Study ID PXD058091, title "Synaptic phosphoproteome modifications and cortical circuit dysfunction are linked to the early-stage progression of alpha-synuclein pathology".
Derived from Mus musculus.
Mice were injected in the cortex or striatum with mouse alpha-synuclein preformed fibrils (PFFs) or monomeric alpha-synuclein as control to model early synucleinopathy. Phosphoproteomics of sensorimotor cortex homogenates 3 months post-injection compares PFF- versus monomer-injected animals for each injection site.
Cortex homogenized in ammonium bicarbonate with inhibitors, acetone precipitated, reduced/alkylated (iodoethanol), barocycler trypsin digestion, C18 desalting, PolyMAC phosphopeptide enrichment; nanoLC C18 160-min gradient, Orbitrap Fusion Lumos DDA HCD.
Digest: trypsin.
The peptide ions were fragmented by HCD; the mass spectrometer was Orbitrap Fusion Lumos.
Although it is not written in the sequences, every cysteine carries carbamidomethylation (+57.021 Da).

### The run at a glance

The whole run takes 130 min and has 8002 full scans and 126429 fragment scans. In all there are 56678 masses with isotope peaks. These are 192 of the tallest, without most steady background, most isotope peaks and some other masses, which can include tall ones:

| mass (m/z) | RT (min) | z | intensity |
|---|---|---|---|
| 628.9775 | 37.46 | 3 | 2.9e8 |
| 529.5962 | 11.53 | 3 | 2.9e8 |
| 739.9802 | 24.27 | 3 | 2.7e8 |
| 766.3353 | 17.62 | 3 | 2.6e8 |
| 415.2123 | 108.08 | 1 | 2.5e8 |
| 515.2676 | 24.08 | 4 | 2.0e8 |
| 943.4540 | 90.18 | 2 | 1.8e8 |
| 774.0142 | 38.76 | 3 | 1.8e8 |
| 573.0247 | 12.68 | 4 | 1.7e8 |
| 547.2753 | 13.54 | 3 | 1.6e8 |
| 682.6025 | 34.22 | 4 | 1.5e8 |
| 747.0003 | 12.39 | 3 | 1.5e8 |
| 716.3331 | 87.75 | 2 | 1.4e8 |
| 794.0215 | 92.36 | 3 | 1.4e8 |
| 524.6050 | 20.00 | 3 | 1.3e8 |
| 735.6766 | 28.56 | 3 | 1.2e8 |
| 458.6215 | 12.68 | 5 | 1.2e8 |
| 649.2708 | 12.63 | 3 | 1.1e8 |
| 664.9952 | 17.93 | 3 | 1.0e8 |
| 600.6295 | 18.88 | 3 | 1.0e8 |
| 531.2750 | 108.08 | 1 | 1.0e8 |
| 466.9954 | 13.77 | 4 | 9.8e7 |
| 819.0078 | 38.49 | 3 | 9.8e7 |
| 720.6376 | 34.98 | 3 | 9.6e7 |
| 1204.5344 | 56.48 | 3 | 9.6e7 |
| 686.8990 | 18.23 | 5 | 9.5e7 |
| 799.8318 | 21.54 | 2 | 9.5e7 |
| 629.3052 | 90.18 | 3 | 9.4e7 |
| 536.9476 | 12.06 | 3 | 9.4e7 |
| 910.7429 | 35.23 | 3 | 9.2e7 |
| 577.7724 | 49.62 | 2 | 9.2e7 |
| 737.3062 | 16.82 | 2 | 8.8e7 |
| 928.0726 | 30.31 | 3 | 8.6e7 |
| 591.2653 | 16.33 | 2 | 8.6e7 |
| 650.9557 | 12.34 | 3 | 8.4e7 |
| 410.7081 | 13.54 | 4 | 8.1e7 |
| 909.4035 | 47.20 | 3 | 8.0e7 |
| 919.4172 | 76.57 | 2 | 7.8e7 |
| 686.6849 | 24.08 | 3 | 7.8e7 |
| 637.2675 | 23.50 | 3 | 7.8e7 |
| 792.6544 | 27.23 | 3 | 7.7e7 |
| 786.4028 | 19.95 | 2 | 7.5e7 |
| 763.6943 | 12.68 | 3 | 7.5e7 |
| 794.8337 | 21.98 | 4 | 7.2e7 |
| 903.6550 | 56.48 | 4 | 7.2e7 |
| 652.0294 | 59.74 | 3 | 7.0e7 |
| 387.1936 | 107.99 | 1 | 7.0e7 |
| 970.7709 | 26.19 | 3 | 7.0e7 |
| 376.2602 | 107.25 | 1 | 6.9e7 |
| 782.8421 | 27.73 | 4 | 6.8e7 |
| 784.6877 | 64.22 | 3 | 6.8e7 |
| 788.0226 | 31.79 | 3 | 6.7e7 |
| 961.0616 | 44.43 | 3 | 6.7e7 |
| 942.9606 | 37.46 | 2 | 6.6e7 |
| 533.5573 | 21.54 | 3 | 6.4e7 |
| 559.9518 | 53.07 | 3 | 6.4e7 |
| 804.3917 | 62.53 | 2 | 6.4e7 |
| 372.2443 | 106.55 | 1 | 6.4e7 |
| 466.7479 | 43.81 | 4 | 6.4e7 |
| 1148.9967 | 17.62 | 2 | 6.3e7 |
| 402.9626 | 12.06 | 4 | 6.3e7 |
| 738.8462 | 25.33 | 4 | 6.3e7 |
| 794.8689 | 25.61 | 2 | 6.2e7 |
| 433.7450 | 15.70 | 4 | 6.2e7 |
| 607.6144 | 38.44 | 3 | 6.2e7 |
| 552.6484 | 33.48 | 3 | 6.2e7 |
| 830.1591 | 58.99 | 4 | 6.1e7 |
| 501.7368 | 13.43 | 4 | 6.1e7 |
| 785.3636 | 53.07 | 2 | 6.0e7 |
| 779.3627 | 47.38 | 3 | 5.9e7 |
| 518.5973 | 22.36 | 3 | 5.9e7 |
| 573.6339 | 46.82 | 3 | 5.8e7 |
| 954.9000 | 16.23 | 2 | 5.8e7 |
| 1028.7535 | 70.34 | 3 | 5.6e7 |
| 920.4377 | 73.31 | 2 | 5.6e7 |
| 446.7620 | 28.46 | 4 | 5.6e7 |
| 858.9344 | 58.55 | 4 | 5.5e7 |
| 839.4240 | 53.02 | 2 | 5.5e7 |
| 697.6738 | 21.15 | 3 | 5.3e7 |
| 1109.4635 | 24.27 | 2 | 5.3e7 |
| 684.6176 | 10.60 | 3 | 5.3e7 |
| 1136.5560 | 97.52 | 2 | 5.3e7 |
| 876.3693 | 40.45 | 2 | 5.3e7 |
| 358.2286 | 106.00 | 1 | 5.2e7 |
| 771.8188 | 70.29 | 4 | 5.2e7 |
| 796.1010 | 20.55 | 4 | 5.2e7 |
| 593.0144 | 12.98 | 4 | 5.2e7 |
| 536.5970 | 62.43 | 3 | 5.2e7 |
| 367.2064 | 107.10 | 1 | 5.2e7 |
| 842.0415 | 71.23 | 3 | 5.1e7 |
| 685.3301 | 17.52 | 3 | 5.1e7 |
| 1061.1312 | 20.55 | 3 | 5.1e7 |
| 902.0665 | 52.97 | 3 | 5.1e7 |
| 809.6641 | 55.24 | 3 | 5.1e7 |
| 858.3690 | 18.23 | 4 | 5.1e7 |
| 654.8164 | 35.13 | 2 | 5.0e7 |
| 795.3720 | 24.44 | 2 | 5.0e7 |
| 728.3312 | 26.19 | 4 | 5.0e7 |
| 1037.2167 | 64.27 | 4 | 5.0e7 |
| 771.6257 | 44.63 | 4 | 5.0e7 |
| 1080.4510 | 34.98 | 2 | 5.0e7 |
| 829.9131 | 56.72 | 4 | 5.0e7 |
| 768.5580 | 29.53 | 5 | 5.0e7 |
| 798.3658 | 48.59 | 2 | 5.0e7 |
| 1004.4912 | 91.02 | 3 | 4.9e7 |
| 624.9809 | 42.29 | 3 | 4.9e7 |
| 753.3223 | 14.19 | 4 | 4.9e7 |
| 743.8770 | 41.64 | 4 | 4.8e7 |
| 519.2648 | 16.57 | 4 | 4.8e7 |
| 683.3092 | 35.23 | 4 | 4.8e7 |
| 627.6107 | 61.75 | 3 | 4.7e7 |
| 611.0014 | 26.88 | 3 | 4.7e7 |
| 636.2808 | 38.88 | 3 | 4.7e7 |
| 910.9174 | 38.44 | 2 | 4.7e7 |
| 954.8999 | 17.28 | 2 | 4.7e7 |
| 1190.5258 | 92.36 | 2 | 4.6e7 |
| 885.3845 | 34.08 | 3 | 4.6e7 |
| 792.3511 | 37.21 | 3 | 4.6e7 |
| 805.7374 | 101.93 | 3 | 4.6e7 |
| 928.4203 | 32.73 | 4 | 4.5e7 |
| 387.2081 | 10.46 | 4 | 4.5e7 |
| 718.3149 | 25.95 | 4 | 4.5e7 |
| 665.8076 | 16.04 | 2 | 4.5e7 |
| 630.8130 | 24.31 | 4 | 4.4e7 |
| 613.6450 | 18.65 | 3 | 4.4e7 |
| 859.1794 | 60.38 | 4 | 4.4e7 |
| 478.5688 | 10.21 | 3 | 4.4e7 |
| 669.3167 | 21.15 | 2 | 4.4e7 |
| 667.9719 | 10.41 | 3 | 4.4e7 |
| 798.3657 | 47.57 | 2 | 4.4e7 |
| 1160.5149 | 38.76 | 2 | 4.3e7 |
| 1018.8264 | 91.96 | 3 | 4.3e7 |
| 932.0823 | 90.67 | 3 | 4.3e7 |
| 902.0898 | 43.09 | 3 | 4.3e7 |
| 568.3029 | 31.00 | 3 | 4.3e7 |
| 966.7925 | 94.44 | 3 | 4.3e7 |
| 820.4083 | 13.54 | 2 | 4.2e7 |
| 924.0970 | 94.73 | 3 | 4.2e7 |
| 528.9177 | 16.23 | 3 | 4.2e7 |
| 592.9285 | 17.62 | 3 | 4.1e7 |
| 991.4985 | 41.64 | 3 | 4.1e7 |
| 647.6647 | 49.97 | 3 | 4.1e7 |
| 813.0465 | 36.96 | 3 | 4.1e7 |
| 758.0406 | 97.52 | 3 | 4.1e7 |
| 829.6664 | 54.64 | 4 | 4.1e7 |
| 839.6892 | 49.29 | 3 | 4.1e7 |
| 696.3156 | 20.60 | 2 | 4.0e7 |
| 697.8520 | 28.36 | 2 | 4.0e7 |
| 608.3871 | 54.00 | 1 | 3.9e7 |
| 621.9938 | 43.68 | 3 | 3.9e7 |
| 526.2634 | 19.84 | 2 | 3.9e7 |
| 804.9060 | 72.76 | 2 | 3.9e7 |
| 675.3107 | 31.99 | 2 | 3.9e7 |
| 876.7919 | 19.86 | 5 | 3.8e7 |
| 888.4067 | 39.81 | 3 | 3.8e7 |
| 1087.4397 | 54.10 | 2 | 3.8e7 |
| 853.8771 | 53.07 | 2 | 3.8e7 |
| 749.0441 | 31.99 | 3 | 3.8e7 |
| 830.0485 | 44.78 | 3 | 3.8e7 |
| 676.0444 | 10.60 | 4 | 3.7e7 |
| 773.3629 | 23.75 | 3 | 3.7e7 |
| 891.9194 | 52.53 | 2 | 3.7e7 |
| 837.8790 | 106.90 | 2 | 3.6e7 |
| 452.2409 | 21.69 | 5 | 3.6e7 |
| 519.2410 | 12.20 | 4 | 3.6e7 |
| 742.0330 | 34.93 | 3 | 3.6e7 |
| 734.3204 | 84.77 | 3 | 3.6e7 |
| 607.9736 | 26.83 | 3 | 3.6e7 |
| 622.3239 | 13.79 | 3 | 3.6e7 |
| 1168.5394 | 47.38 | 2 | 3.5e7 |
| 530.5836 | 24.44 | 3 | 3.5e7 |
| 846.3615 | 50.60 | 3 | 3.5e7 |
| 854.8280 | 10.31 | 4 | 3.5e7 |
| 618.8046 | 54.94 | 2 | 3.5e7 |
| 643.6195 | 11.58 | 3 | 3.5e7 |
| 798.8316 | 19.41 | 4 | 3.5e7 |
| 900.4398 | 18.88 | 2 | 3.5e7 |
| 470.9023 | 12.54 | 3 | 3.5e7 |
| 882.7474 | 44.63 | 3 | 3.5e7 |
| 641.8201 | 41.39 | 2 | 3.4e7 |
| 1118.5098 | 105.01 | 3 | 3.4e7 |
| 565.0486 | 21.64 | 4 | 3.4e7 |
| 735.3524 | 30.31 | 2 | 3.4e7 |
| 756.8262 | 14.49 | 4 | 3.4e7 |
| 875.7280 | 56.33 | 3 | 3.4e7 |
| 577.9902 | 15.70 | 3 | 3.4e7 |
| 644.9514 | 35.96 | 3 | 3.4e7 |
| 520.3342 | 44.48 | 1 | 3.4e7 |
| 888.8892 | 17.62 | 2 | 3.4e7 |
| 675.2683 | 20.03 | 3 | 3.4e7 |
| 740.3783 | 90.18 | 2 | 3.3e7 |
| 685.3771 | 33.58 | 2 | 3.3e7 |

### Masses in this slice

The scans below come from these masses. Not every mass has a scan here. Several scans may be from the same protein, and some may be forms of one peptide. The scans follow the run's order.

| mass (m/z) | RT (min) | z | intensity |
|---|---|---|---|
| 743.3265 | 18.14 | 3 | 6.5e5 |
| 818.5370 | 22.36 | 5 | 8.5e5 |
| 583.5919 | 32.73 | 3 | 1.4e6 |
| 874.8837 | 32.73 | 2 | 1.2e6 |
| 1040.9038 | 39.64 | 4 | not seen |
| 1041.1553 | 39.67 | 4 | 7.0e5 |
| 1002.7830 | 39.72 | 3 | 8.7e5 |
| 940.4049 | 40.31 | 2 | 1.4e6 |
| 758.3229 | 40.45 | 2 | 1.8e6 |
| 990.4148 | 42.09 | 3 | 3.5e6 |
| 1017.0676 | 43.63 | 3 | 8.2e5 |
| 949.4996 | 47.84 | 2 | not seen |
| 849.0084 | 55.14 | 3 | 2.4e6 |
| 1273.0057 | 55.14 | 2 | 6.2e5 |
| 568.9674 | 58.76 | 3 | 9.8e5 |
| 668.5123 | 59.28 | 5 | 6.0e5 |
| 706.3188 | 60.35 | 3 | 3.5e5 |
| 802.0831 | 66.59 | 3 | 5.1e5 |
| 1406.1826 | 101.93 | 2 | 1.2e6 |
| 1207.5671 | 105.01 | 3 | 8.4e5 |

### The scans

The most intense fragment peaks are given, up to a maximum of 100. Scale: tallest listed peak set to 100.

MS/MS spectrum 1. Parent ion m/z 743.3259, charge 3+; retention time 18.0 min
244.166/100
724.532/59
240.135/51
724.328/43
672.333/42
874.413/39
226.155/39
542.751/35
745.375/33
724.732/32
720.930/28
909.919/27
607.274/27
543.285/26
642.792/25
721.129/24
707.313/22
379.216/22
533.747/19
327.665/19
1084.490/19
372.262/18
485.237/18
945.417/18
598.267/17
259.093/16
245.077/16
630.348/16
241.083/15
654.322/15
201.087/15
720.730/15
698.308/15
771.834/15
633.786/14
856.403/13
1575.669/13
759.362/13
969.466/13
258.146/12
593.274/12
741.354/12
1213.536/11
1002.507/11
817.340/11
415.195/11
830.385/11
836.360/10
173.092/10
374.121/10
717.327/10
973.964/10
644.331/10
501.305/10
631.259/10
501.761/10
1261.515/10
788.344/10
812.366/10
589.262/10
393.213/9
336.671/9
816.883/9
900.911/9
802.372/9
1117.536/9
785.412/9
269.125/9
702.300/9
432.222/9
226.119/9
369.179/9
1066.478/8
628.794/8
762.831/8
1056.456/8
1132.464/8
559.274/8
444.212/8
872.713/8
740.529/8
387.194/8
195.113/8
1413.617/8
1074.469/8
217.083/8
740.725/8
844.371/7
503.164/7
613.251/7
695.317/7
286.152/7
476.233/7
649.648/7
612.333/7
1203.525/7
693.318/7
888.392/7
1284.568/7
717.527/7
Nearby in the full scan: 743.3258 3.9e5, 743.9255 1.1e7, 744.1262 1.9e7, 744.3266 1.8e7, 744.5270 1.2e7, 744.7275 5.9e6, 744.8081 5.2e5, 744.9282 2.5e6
Likeliest peptide: GGHGAASPSDKGAHPS(+79.97)GGADDVAK via the M+2 peak, outside chance or EEEEVGFDWSDRNTNMAAK, outside chance
More than one sequence is compatible with the scan.
Source protein: Cytoskeleton-associated protein 4 (Ckap4, Q8BMK4), if the peptide is right
Peak annotations (first sequence): 607.27 is b14-NH3(2+) | 631.26 is y13(2+) | 695.32 is y14(2+) | 836.36 is y17-NH3(2+) | 888.39 is y18(2+) | 1056.46 is y22(2+) | 1213.54 is b14-NH3 | 1261.52 is y13

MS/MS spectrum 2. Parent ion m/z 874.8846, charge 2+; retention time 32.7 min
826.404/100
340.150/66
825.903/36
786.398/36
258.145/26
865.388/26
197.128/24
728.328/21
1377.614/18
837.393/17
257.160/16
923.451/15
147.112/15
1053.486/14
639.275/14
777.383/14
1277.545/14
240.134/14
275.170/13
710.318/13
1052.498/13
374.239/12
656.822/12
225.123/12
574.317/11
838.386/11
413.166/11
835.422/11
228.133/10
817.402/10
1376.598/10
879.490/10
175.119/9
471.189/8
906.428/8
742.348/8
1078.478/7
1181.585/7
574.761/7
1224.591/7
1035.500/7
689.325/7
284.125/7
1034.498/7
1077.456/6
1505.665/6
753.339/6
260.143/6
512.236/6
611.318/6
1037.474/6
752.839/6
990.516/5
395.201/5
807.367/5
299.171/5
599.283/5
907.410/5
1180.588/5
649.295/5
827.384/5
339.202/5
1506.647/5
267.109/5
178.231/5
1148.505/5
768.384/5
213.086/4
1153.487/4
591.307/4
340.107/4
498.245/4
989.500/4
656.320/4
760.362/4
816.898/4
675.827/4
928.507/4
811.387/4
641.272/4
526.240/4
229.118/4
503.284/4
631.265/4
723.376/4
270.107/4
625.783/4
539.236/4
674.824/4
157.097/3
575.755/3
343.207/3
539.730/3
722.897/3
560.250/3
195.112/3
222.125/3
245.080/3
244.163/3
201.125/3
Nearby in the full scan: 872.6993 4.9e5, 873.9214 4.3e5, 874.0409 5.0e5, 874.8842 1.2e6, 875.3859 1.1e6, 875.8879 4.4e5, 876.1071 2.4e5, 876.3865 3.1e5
Likeliest peptide: (+42.01)-S(+79.97)LDMKEHPDAEVQK, secure
Source protein: Thiopurine S-methyltransferase (Tpmt, O55060)
Peak annotations: 147.11 is y1 | 213.09 is int PD | 225.12 is b2-H3PO4 | 228.13 is int VQ | 229.12 is int LD | 257.16 is y2-H2O | 258.15 is y2-NH3 | 260.14 is int MK | 267.11 is int EH | 275.17 is y2 | 284.13 is int PDA | 340.15 is b3-H3PO4 | 374.24 is y3 | 395.20 is int KEH | 413.17 is int PDAE | 471.19 is b4-H3PO4 | 503.28 is y4 | 512.24 is int PDAEV | 526.24 is int MKEH | 539.24 is b9-H3PO4(2+) | 574.32 is y5 | 599.28 is b5-H3PO4 | 639.28 is b11-H3PO4(2+) | 656.32 is y11(2+) | 728.33 is b6-H3PO4 | 752.84 is b13-H3PO4(2+) | 753.34 is b13-H3PO4(2+) 13C | 768.38 is y7-H2O | 786.40 is y7 | 865.39 is b7-H3PO4 | 906.43 is y8-NH3 | 923.45 is y8 | 1052.50 is y9 | 1077.46 is b9-H3PO4 | 1148.51 is b10-H3PO4 | 1180.59 is y10 | 1181.59 is y10 13C | 1277.55 is b11-H3PO4

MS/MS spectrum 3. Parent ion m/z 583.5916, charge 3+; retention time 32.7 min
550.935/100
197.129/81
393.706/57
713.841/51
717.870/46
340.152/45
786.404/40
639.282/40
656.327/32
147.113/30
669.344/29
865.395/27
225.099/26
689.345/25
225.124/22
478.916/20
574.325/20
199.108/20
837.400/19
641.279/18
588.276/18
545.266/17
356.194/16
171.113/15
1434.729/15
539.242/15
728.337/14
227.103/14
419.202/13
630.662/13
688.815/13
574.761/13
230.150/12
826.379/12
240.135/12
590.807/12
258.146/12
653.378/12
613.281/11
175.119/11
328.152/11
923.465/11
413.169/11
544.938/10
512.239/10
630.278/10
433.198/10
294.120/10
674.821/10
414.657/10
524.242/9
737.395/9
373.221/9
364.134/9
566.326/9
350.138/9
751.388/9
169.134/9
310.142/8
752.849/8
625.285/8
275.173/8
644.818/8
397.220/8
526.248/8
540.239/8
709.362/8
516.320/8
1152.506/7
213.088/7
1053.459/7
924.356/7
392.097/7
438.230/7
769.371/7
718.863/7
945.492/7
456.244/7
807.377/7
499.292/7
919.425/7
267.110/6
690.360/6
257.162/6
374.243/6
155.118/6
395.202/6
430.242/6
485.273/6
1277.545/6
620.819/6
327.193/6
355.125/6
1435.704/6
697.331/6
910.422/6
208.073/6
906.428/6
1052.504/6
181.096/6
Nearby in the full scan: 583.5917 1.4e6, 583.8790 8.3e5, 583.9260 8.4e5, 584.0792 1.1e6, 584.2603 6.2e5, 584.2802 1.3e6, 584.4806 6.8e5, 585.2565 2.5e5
The same neutral mass as scan 2, in a different charge state and at about the same time. The peaks in common include that scan's y1, y2, y3, y5, y7, y8, y9 and y11(2+).
Likeliest peptide: (+42.01)-S(+79.97)LDMKEHPDAEVQK, secure
Source protein: Thiopurine S-methyltransferase (Tpmt, O55060)
Peak annotations: 147.11 is y1 | 213.09 is int PD | 225.12 is b2-H3PO4 | 257.16 is y2-H2O | 258.15 is y2-NH3 | 267.11 is int EH | 275.17 is y2 | 340.15 is b3-H3PO4 | 374.24 is y3 | 393.71 is y7(2+) | 413.17 is int PDAE | 433.20 is b7-H3PO4(2+) | 485.27 is y4-H2O | 512.24 is int PDAEV | 526.25 is int MKEH | 539.24 is b9-H3PO4(2+) | 550.94 is parent-H3PO4(3+) | 574.33 is y5 | 574.76 is b10-H3PO4(2+) | 590.81 is y10(2+) | 639.28 is b11-H3PO4(2+) | 656.33 is y11(2+) | 688.82 is b12-H3PO4(2+) | 689.35 is y6 | 713.84 is y12(2+) | 728.34 is b6-H3PO4 | 752.85 is b13-H3PO4(2+) | 769.37 is y7-NH3 | 786.40 is y7 | 865.40 is b7-H3PO4 | 906.43 is y8-NH3 | 923.47 is y8 | 1052.50 is y9 | 1277.55 is b11-H3PO4

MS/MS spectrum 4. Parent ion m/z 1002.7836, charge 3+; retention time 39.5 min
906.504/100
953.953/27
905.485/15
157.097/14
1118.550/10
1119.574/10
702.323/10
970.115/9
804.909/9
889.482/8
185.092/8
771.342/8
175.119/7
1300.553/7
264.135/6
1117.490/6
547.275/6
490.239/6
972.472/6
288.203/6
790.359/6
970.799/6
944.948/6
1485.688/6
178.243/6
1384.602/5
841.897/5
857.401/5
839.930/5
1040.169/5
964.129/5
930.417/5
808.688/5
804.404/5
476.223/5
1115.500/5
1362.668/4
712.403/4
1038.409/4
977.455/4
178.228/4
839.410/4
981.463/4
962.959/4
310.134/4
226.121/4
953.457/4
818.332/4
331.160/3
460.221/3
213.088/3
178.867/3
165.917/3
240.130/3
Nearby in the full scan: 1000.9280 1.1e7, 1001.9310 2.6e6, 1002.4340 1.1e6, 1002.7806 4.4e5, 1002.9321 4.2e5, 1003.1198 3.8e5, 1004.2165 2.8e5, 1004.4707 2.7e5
Likeliest peptide: SPPGHGAADSCPPS(+79.97)PPSAHPDPPPPTELR via the M+1 peak, favoured or SPPGHGAADS(+79.97)CPPSPPSAHPDPPPPTELR via the M+1 peak, outside chance
These differ only in where the modification sits.
Source protein: Isoform 8 of Band 4.1-like protein 3 (Epb41l3, Q9WV92-8)
Peak annotations (first sequence): 157.10 is a2 | 175.12 is y1 | 185.09 is b2 | 213.09 is int PD | 264.14 is b3-H2O | 288.20 is y2 | 476.22 is b5 | 490.24 is int PPSAH | 712.40 is y6 | 804.40 is y15(2+) | 804.91 is y15(2+) 13C | 889.48 is y8-NH3 | 906.50 is y8

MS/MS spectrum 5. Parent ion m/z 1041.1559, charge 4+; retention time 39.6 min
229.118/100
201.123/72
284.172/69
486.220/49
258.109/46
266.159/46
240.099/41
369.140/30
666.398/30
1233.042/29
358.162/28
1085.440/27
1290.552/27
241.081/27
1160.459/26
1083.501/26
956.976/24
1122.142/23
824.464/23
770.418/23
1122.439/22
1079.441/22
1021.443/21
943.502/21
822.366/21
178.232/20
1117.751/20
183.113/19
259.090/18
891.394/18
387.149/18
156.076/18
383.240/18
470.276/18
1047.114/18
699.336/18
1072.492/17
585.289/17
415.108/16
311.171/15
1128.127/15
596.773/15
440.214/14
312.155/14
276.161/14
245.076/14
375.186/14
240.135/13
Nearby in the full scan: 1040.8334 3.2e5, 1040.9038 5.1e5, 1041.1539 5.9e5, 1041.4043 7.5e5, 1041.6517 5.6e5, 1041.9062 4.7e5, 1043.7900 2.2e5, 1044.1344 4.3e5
Likeliest peptide: VEEQVEDS(+79.97)DDEEDDDS(+79.97)HDDEEERESTIASPVSVHK via the M+1 peak, uncertain or VEEQVEDS(+79.97)DDEEDDDSHDDEEERES(+79.97)TIASPVSVHK via the M+1 peak, outside chance
These differ only in where the modification sits.
Source protein: RNA-binding protein 28 (Rbm28, Q8CGC6), if the peptide is right
Peak annotations (first sequence): 201.12 is a2 | 229.12 is b2 | 284.17 is y2 | 358.16 is b3 | 383.24 is y3 | 470.28 is y4 | 486.22 is b4 | 585.29 is b5 | 666.40 is y6 | 770.42 is y14(2+) | 824.46 is y8 | 956.98 is y17(2+)

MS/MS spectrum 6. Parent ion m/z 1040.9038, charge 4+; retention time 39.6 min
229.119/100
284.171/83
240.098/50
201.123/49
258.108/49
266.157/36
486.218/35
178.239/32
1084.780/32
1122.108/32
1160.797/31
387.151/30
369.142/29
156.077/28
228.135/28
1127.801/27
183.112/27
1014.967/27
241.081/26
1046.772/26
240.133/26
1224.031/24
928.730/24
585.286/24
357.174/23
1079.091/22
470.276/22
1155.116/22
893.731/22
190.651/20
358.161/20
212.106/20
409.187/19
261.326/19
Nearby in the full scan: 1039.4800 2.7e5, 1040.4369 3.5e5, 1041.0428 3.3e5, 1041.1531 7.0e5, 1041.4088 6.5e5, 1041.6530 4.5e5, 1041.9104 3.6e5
Likeliest peptide: VEEQVEDS(+79.97)DDEEDDDSHDDEEERESTIAS(+79.97)PVSVHK, outside chance or VEEQVEDSDDEEDDDS(+79.97)HDDEEERESTIAS(+79.97)PVSVHK, outside chance or VEEQVEDSDDEEDDDSHDDEEERES(+79.97)TIAS(+79.97)PVSVHK, outside chance
These differ only in where the modification sits.
Source protein: RNA-binding protein 28 (Rbm28, Q8CGC6), if the peptide is right
Peak annotations (first sequence): 201.12 is a2 | 229.12 is b2 | 284.17 is y2 | 358.16 is b3 | 369.14 is int EEQ-H2O | 387.15 is int EEQ | 470.28 is y4 | 486.22 is b4 | 585.29 is b5 | 1224.03 is y21(2+)

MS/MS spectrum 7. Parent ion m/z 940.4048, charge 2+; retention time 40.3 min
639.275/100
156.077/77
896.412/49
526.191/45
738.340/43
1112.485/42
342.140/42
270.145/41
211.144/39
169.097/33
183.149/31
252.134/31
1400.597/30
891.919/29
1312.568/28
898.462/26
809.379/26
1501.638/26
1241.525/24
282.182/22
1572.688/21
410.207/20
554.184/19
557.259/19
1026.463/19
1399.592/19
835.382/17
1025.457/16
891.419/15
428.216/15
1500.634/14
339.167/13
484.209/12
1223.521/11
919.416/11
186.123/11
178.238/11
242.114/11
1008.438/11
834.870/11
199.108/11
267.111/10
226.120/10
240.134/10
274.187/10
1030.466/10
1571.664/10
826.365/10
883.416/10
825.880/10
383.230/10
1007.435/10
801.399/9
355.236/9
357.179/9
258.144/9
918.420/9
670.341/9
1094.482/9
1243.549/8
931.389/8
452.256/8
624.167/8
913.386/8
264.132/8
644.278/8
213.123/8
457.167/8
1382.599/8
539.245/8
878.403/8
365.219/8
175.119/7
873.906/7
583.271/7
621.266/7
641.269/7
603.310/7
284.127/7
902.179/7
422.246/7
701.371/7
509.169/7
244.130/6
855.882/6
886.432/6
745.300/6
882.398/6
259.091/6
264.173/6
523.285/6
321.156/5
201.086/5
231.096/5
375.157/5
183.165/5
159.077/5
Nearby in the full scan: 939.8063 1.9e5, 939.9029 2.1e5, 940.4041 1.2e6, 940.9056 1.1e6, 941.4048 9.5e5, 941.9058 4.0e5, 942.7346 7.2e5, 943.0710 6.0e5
Likeliest peptide: LPATSAESESAVIS(+79.97)DGEH, secure
Source protein: Hydroxymethylglutaryl-coenzyme A synthase C-terminal domain-containing protein (Hmgcs1, Q3UJQ2)
Peak annotations: 156.08 is y1 | 159.08 is int SA | 169.10 is int PA | 183.15 is a2 | 201.09 is int AE | 211.14 is b2 | 240.13 is int SAV-H2O | 252.13 is int PAT-H2O | 258.14 is int SAV | 264.17 is b3-H2O | 267.11 is y2-H2O | 270.15 is int PAT | 282.18 is b3 | 342.14 is y3 | 355.24 is a4 | 357.18 is int PATS | 365.22 is b4-H2O | 383.23 is b4 | 428.22 is int PATSA | 452.26 is b5-H2O | 457.17 is y4 | 523.29 is b6-H2O | 526.19 is y5-H3PO4 | 557.26 is int PATSAE | 621.27 is y12-H3PO4(2+) | 624.17 is y5 | 639.28 is y6-H3PO4 | 670.34 is b7 | 738.34 is y7-H3PO4 | 809.38 is y8-H3PO4 | 834.87 is y17-H3PO4(2+) | 891.42 is parent-H3PO4(2+) | 891.92 is parent-H3PO4(2+) 13C | 896.41 is y9-H3PO4 | 931.39 is parent-H2O(2+) | 1025.46 is y10-H3PO4 | 1026.46 is b11-H2O | 1112.49 is y11-H3PO4 | 1241.53 is y12-H3PO4 | 1312.57 is y13-H3PO4 | 1399.59 is y14-H3PO4 | 1400.60 is y14-H3PO4 13C | 1500.63 is y15-H3PO4 | 1501.64 is y15-H3PO4 13C | 1571.66 is y16-H3PO4

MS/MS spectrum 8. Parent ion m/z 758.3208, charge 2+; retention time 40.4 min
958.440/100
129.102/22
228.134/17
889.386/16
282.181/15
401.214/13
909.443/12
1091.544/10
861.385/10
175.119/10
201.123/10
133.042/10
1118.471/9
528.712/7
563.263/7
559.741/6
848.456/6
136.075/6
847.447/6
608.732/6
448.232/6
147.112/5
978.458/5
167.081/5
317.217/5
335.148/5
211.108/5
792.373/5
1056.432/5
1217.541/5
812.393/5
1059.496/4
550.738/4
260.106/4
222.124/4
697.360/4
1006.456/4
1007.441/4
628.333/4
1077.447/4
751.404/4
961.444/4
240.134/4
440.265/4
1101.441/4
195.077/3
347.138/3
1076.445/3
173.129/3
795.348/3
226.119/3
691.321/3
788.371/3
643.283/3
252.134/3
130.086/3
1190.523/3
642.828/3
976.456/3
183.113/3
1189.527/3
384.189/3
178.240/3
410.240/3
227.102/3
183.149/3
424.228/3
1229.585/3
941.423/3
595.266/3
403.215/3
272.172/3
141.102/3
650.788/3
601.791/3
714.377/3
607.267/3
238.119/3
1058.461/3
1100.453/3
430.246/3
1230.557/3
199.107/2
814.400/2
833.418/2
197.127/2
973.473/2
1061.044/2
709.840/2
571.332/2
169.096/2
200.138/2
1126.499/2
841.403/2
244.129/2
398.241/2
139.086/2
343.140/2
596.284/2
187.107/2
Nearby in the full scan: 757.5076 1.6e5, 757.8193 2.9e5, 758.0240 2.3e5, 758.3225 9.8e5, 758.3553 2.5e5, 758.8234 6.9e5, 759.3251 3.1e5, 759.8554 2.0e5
Likeliest peptide: LSVCPS(+79.97)TQDICR, probable
Source protein: E3 ubiquitin-protein ligase MARCHF1 (Marchf1, Q6NZQ8)
Peak annotations: 133.04 is Imm-C(cam) | 173.13 is a2 | 175.12 is y1 | 183.11 is b2-H2O | 201.12 is b2 | 282.18 is b3-H2O | 335.15 is y2 | 347.14 is int SVC | 448.23 is y3 | 528.71 is y8(2+) | 559.74 is y9-H3PO4(2+) | 563.26 is y4 | 608.73 is y9(2+) | 691.32 is y5 | 792.37 is y6 | 861.39 is y7-H3PO4 | 958.44 is y8-H3PO4 | 1056.43 is y8 | 1118.47 is y9-H3PO4 | 1217.54 is y10-H3PO4

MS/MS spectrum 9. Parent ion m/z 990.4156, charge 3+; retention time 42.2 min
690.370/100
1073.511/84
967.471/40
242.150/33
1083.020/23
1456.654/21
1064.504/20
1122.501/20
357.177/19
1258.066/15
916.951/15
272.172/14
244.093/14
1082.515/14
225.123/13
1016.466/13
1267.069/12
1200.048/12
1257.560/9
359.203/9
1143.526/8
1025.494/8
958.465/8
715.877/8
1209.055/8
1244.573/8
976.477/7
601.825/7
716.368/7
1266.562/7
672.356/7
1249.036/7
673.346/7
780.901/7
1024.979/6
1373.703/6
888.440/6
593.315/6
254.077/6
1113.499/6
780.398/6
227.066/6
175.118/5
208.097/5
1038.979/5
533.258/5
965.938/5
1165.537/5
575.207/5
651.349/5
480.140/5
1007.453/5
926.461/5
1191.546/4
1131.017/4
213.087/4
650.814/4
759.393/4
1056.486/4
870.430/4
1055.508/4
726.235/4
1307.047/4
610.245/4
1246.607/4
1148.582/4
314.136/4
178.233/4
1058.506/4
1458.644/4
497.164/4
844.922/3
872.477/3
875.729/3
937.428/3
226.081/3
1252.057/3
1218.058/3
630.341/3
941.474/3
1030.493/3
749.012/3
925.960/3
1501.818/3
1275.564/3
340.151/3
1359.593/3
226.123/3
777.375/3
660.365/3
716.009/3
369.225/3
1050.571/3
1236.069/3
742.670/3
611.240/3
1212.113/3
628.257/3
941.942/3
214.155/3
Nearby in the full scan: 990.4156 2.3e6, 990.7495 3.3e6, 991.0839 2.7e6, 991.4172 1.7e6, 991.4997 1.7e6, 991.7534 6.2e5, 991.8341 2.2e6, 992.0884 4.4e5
Likeliest peptide: LQDS(+79.97)SDPDTGSEEEVSSRLS(+79.97)PPHSPR, uncertain or LQDSS(+79.97)DPDTGSEEEVSSRLS(+79.97)PPHSPR, uncertain
These differ only in where the modification sits.
Source protein: Rho guanine nucleotide exchange factor 2 (Arhgef2, Q60875)
Peak annotations (first sequence): 175.12 is y1 | 213.09 is int DP | 214.16 is a2 | 225.12 is b2-NH3 | 242.15 is b2 | 244.09 is int QD | 272.17 is y2 | 314.14 is int PDT | 340.15 is b3-NH3 | 357.18 is b3 | 359.20 is y3 | 593.32 is y5 | 601.83 is y11-H3PO4(2+) | 628.26 is b6-H3PO4 | 650.81 is y11(2+) | 672.36 is y6-H2O | 673.35 is y6-NH3 | 690.37 is y6 | 715.88 is y13-H3PO4(2+) | 726.24 is b6 | 759.39 is y7-H3PO4 | 780.40 is y14-H3PO4(2+) | 780.90 is y14-H3PO4(2+) 13C | 844.92 is y15-H3PO4(2+) | 872.48 is y8-H3PO4 | 888.44 is y16-H3PO4(2+) | 916.95 is y17-H3PO4(2+) | 937.43 is y16(2+) | 965.94 is y17(2+) | 967.47 is y18-H3PO4(2+) | 1007.45 is y18-H2O(2+) | 1016.47 is y18(2+) | 1024.98 is y19-H3PO4(2+) | 1073.51 is y20-H3PO4(2+) | 1113.50 is y20-H2O(2+) | 1122.50 is y20(2+) | 1131.02 is y21-H3PO4(2+)

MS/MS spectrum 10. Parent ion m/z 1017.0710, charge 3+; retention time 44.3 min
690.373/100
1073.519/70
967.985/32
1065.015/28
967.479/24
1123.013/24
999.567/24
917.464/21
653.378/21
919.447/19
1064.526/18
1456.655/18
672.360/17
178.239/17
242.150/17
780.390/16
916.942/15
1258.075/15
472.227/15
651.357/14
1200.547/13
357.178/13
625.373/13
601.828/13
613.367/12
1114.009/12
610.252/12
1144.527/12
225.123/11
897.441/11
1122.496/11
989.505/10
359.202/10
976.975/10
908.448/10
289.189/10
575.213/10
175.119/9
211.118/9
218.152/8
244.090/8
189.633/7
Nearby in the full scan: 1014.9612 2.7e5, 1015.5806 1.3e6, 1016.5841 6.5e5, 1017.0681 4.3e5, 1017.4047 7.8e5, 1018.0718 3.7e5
Likeliest peptide: LQDS(+79.97)S(+79.97)DPDTGSEEEVSSRLS(+79.97)PPHSPR, uncertain or LQDS(+79.97)S(+79.97)DPDTGSEEEVS(+79.97)SRLSPPHSPR, outside chance or LQDS(+79.97)S(+79.97)DPDTGSEEEVSS(+79.97)RLSPPHSPR, outside chance
These differ only in where the modification sits.
Source protein: Rho guanine nucleotide exchange factor 2 (Arhgef2, Q60875)
Peak annotations (first sequence): 175.12 is y1 | 225.12 is b2-NH3 | 242.15 is b2 | 244.09 is int QD | 357.18 is b3 | 359.20 is y3 | 601.83 is y11-H3PO4(2+) | 651.36 is y12-H3PO4(2+) | 672.36 is y6-H2O | 690.37 is y6 | 780.39 is y14-H3PO4(2+) | 916.94 is y17-H3PO4(2+) | 967.48 is y18-H3PO4(2+) | 967.99 is y18-H3PO4(2+) 13C | 1073.52 is y20-H3PO4(2+) | 1122.50 is y20(2+)

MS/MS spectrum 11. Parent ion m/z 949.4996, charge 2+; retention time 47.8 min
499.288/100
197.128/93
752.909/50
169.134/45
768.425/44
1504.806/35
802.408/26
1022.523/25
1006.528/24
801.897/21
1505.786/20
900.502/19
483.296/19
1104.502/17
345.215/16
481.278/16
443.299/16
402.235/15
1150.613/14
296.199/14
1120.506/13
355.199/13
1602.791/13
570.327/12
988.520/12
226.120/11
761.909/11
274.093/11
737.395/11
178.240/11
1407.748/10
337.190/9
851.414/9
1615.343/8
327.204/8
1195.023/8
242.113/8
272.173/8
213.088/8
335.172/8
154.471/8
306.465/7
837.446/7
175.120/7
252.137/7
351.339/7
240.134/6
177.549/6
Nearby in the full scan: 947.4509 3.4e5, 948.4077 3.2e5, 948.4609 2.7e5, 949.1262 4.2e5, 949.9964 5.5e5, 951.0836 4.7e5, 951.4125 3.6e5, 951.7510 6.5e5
Likeliest peptide: PVVPGSLKGQS(+79.97)PTAPGPTK, secure
Source protein: Microtubule-associated protein 6 (Map6, Q7TSJ2)
Peak annotations: 169.13 is a2 | 197.13 is b2 | 226.12 is int APG | 242.11 is int PGS | 252.14 is int PGP | 296.20 is b3 | 327.20 is y3-H2O | 345.22 is y3 | 355.20 is int PGSL | 402.24 is y4 | 481.28 is y5-H2O | 483.30 is int PGSLK | 499.29 is y5 | 570.33 is y6 | 752.91 is y16-H3PO4(2+) | 768.43 is y8 | 801.90 is y16(2+) | 837.45 is y9-H3PO4 | 900.50 is parent-H3PO4(2+) | 1022.52 is y11-H3PO4 | 1120.51 is y11 | 1150.61 is y12-H3PO4 | 1407.75 is y15-H3PO4 | 1504.81 is y16-H3PO4 | 1602.79 is y16

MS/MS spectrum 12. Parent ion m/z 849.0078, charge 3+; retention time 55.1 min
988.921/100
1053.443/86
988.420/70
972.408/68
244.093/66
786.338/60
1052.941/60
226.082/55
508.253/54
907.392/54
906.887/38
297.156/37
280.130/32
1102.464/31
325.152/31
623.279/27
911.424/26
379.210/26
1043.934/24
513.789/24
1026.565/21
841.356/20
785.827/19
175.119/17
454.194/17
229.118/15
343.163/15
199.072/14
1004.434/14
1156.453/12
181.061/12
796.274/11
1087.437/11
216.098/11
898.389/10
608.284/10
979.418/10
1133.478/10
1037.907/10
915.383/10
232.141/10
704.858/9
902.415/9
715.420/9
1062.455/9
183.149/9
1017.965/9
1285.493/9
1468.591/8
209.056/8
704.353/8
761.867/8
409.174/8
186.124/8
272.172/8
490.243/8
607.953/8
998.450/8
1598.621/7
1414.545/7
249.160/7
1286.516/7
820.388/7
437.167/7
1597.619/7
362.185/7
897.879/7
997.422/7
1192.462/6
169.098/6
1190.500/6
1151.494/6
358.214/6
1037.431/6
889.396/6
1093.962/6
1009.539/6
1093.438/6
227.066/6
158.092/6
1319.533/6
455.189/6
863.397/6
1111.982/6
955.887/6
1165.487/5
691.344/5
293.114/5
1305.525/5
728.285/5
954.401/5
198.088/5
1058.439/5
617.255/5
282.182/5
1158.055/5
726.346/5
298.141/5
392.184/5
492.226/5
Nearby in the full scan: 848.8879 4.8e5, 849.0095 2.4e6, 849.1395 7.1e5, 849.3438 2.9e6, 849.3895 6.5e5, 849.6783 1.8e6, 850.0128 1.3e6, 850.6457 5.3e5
Likeliest peptide: ENVEYIEREES(+79.97)DGEYDEFGR, secure
Source protein: Zinc finger Ran-binding domain-containing protein 2 (Zranb2, Q9R020)
Peak annotations: 158.09 is y1-NH3 | 175.12 is y1 | 216.10 is a2 | 226.08 is b2-H2O | 227.07 is b2-NH3 | 229.12 is int VE | 232.14 is y2 | 244.09 is b2 | 293.11 is int EY | 325.15 is b3-H2O | 343.16 is b3 | 362.19 is y3-NH3 | 379.21 is y3 | 392.18 is int VEY | 454.19 is b4-H2O | 490.24 is y4-H2O | 508.25 is y4 | 617.26 is b5-H2O | 623.28 is y5 | 785.83 is y13-H3PO4(2+) | 786.34 is y6 | 906.89 is y15-H3PO4(2+) | 907.39 is y15-H3PO4(2+) 13C | 915.38 is y7 | 954.40 is y8-H2O | 972.41 is y8 | 988.42 is y16-H3PO4(2+) | 988.92 is y16-H3PO4(2+) 13C | 1052.94 is y17-H3PO4(2+) | 1053.44 is y17-H3PO4(2+) 13C | 1087.44 is y9 | 1156.45 is y10-H3PO4 | 1285.49 is y11-H3PO4 | 1414.55 is y12-H3PO4

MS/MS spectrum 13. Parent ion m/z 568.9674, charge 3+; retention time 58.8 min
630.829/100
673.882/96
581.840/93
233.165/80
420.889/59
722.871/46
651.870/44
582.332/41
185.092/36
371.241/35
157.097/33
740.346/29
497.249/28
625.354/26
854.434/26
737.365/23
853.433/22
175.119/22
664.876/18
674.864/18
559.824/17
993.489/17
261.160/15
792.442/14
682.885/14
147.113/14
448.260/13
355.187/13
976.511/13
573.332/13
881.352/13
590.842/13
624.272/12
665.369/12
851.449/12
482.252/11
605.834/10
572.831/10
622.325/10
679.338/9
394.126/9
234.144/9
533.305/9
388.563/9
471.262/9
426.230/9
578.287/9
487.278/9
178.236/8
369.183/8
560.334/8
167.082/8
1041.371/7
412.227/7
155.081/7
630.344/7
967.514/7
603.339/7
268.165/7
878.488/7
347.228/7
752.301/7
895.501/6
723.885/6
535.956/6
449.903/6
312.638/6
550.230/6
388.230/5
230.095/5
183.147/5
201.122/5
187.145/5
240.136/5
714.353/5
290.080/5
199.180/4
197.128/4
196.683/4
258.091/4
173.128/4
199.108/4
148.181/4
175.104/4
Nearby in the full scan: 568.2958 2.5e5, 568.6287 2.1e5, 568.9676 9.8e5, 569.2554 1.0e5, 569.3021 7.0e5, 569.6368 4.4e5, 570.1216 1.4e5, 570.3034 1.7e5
Likeliest peptide: LFPSPGLPTRTS(+79.97)PVR, favoured or LFPSPGLPTRT(+79.97)SPVR, outside chance or LFPSPGLPT(+79.97)RTSPVR, outside chance
These differ only in where the modification sits.
Source protein: Patatin-like phospholipase domain-containing protein 6 (Pnpla6, Q3TRM4)
Peak annotations (first sequence): 155.08 is int PG | 157.10 is int PS-CO | 167.08 is int PS-H2O | 175.12 is y1 | 185.09 is int PS | 197.13 is int PV | 199.11 is int PT | 233.17 is a2 | 261.16 is b2 | 268.17 is int PGL | 371.24 is y3 | 448.26 is y8-H3PO4(2+) | 482.25 is y13(3+) | 497.25 is y8(2+) | 581.84 is y11-H3PO4(2+) | 625.35 is y12-H3PO4(2+) | 630.83 is y11(2+) | 673.88 is y13-H3PO4(2+) | 714.35 is y13-NH3(2+) | 722.87 is y13(2+) | 993.49 is y8

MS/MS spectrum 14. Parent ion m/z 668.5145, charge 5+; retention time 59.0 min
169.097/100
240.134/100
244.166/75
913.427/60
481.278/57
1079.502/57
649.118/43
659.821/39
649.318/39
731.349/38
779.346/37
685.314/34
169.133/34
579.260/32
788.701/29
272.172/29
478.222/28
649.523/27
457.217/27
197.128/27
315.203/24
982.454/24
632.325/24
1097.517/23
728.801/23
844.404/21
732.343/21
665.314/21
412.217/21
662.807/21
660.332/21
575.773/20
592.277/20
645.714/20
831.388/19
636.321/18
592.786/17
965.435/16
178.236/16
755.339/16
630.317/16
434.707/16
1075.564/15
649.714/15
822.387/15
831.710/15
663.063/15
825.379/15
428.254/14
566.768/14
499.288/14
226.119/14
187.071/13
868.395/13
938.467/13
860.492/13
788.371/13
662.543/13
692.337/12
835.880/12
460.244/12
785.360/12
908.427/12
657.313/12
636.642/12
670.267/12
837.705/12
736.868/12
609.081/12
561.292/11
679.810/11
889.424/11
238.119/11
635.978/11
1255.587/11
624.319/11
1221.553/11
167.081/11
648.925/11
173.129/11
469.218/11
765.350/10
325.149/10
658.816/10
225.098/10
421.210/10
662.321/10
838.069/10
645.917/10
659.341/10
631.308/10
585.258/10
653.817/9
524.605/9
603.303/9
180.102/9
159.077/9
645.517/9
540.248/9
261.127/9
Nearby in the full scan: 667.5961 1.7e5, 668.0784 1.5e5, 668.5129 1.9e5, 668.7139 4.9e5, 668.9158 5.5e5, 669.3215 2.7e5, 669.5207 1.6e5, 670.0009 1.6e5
Likeliest peptide: RPFTNDHSLDEGMGLVHSNTATEHIPS(+79.97)PAK, probable
Source protein: Hydroxymethylglutaryl-coenzyme A synthase C-terminal domain-containing protein (Hmgcs1, Q3UJQ2)
Peak annotations: 315.20 is y3 | 434.71 is b7(2+) | 457.22 is b12(3+) | 469.22 is b8-H2O(2+) | 478.22 is b8(2+) | 481.28 is y5-H3PO4 | 579.26 is y5 | 592.28 is b10(2+) | 624.32 is y12-H3PO4(2+) | 648.93 is parent-H3PO4(5+) | 657.31 is y18(3+) | 665.31 is b18(3+) | 685.31 is b12(2+) | 692.34 is y6 | 731.35 is b6 | 779.35 is b14(2+) | 785.36 is y14(2+) | 835.88 is b15(2+) | 868.40 is b7 | 1255.59 is b23(2+)

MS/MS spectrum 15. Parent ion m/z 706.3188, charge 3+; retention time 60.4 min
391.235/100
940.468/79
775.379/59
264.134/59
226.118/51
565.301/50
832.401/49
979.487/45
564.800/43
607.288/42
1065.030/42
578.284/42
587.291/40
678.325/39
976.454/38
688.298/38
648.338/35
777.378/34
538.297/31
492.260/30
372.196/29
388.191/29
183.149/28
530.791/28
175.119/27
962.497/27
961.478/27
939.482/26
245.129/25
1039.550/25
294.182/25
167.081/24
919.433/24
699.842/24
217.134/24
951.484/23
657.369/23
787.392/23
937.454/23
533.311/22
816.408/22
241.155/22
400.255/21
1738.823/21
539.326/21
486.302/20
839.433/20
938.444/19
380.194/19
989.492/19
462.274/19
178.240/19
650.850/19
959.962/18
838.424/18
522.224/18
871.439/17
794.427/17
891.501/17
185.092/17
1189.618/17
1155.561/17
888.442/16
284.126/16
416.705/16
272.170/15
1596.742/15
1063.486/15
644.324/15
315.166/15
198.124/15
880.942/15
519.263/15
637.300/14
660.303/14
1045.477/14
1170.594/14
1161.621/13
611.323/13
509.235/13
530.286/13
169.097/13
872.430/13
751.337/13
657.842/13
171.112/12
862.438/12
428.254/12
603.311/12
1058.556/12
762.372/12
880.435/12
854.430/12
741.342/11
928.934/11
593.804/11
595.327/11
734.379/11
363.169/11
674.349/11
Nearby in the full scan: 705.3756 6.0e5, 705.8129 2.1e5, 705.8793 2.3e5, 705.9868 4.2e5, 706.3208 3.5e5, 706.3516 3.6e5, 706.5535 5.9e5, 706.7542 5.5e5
Likeliest peptide: SGLGLGAAS(+79.97)ASTSGSGPADSVMR via the M+1 peak, uncertain or SGLGLGAASAS(+79.97)TSGSGPADSVMR via the M+1 peak, outside chance or SGLGLGAASAST(+79.97)SGSGPADSVMR via the M+1 peak, outside chance
These differ only in where the modification sits.
Source protein: Microtubule-associated protein 6 (Map6, Q7TSJ2)
Peak annotations (first sequence): 175.12 is y1 | 226.12 is int GPA | 284.13 is int PAD | 315.17 is b4 | 388.19 is y7(2+) | 400.26 is a5 | 416.71 is y8(2+) | 428.25 is b5 | 492.26 is y4 | 538.30 is b7-H2O | 607.29 is y5 | 678.33 is y6 | 775.38 is y7 | 832.40 is y8 | 854.43 is b11-H3PO4 | 919.43 is y9 | 937.45 is y21-H3PO4(2+) | 976.45 is y10 | 1045.48 is y11-H2O | 1063.49 is y11

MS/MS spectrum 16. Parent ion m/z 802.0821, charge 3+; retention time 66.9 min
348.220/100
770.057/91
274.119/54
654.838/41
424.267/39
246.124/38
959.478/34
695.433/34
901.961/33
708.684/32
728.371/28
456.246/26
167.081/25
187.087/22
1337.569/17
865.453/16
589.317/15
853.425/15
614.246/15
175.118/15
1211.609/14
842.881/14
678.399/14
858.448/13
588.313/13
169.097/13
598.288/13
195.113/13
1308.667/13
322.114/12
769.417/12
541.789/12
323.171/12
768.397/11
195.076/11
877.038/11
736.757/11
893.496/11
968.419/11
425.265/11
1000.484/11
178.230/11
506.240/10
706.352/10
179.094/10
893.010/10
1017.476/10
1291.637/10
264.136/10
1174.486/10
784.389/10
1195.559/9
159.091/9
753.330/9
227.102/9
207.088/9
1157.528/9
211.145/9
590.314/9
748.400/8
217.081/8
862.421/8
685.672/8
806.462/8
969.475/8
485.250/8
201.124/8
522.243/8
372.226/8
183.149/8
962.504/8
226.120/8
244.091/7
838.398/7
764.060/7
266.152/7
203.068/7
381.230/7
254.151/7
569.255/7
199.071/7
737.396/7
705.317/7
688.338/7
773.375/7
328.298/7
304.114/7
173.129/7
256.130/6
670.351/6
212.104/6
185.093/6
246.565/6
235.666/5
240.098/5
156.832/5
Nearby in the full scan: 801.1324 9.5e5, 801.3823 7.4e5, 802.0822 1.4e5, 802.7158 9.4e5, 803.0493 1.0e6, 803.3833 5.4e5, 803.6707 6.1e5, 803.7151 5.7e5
Likeliest peptide: not identified

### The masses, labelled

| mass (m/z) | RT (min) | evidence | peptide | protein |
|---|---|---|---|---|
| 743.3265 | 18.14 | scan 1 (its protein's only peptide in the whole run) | GGHGAASPSDKGAHPS(+79.97)GGADDVAK via the M+2 peak (only a guess) | Ckap4, if the peptide is right (rests on one peptide) |
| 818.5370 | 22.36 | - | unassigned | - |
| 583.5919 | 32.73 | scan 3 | (+42.01)-S(+79.97)LDMKEHPDAEVQK | Tpmt |
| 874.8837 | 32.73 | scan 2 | (+42.01)-S(+79.97)LDMKEHPDAEVQK | Tpmt |
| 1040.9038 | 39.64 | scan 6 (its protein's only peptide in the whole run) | VEEQVEDS(+79.97)DDEEDDDSHDDEEERESTIAS(+79.97)PVSVHK (only a guess) | Rbm28, if the peptide is right (rests on one peptide) |
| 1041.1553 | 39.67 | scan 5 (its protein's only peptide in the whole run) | VEEQVEDS(+79.97)DDEEDDDS(+79.97)HDDEEERESTIASPVSVHK via the M+1 peak (uncertain) | Rbm28, if the peptide is right (rests on one peptide) |
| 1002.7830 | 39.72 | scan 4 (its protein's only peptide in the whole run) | SPPGHGAADSCPPS(+79.97)PPSAHPDPPPPTELR via the M+1 peak (site uncertain) | Epb41l3 (rests on one peptide) |
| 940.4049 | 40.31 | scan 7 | LPATSAESESAVIS(+79.97)DGEH | Hmgcs1 |
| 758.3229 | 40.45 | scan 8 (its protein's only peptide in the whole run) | LSVCPS(+79.97)TQDICR | Marchf1 (rests on one peptide) |
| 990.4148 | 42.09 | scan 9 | LQDS(+79.97)SDPDTGSEEEVSSRLS(+79.97)PPHSPR (site uncertain) | Arhgef2 |
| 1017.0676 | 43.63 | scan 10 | LQDS(+79.97)S(+79.97)DPDTGSEEEVSSRLS(+79.97)PPHSPR (site uncertain) | Arhgef2 |
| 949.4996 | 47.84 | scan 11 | PVVPGSLKGQS(+79.97)PTAPGPTK | Map6 |
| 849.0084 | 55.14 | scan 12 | ENVEYIEREES(+79.97)DGEYDEFGR | Zranb2 |
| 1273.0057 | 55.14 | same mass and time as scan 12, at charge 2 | ENVEYIEREES(+79.97)DGEYDEFGR | Zranb2 |
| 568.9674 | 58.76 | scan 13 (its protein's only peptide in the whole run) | LFPSPGLPTRTS(+79.97)PVR (site uncertain) | Pnpla6 (rests on one peptide) |
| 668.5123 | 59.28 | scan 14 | RPFTNDHSLDEGMGLVHSNTATEHIPS(+79.97)PAK | Hmgcs1 |
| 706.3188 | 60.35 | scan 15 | SGLGLGAAS(+79.97)ASTSGSGPADSVMR via the M+1 peak (site uncertain) | Map6 |
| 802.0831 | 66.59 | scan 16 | unassigned | - |
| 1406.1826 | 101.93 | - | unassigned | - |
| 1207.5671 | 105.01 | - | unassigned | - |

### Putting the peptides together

- Scans 7 and 14: 2 peptides of Hydroxymethylglutaryl-coenzyme A synthase C-terminal domain-containing protein (Hmgcs1, Q3UJQ2). These scans cover residues 54-83 and 88-105 of its 105 residues.
- Scans 11 and 15: 2 peptides of Microtubule-associated protein 6 (Map6, Q7TSJ2). These scans cover residues 98-120 and 622-640 of its 906 residues.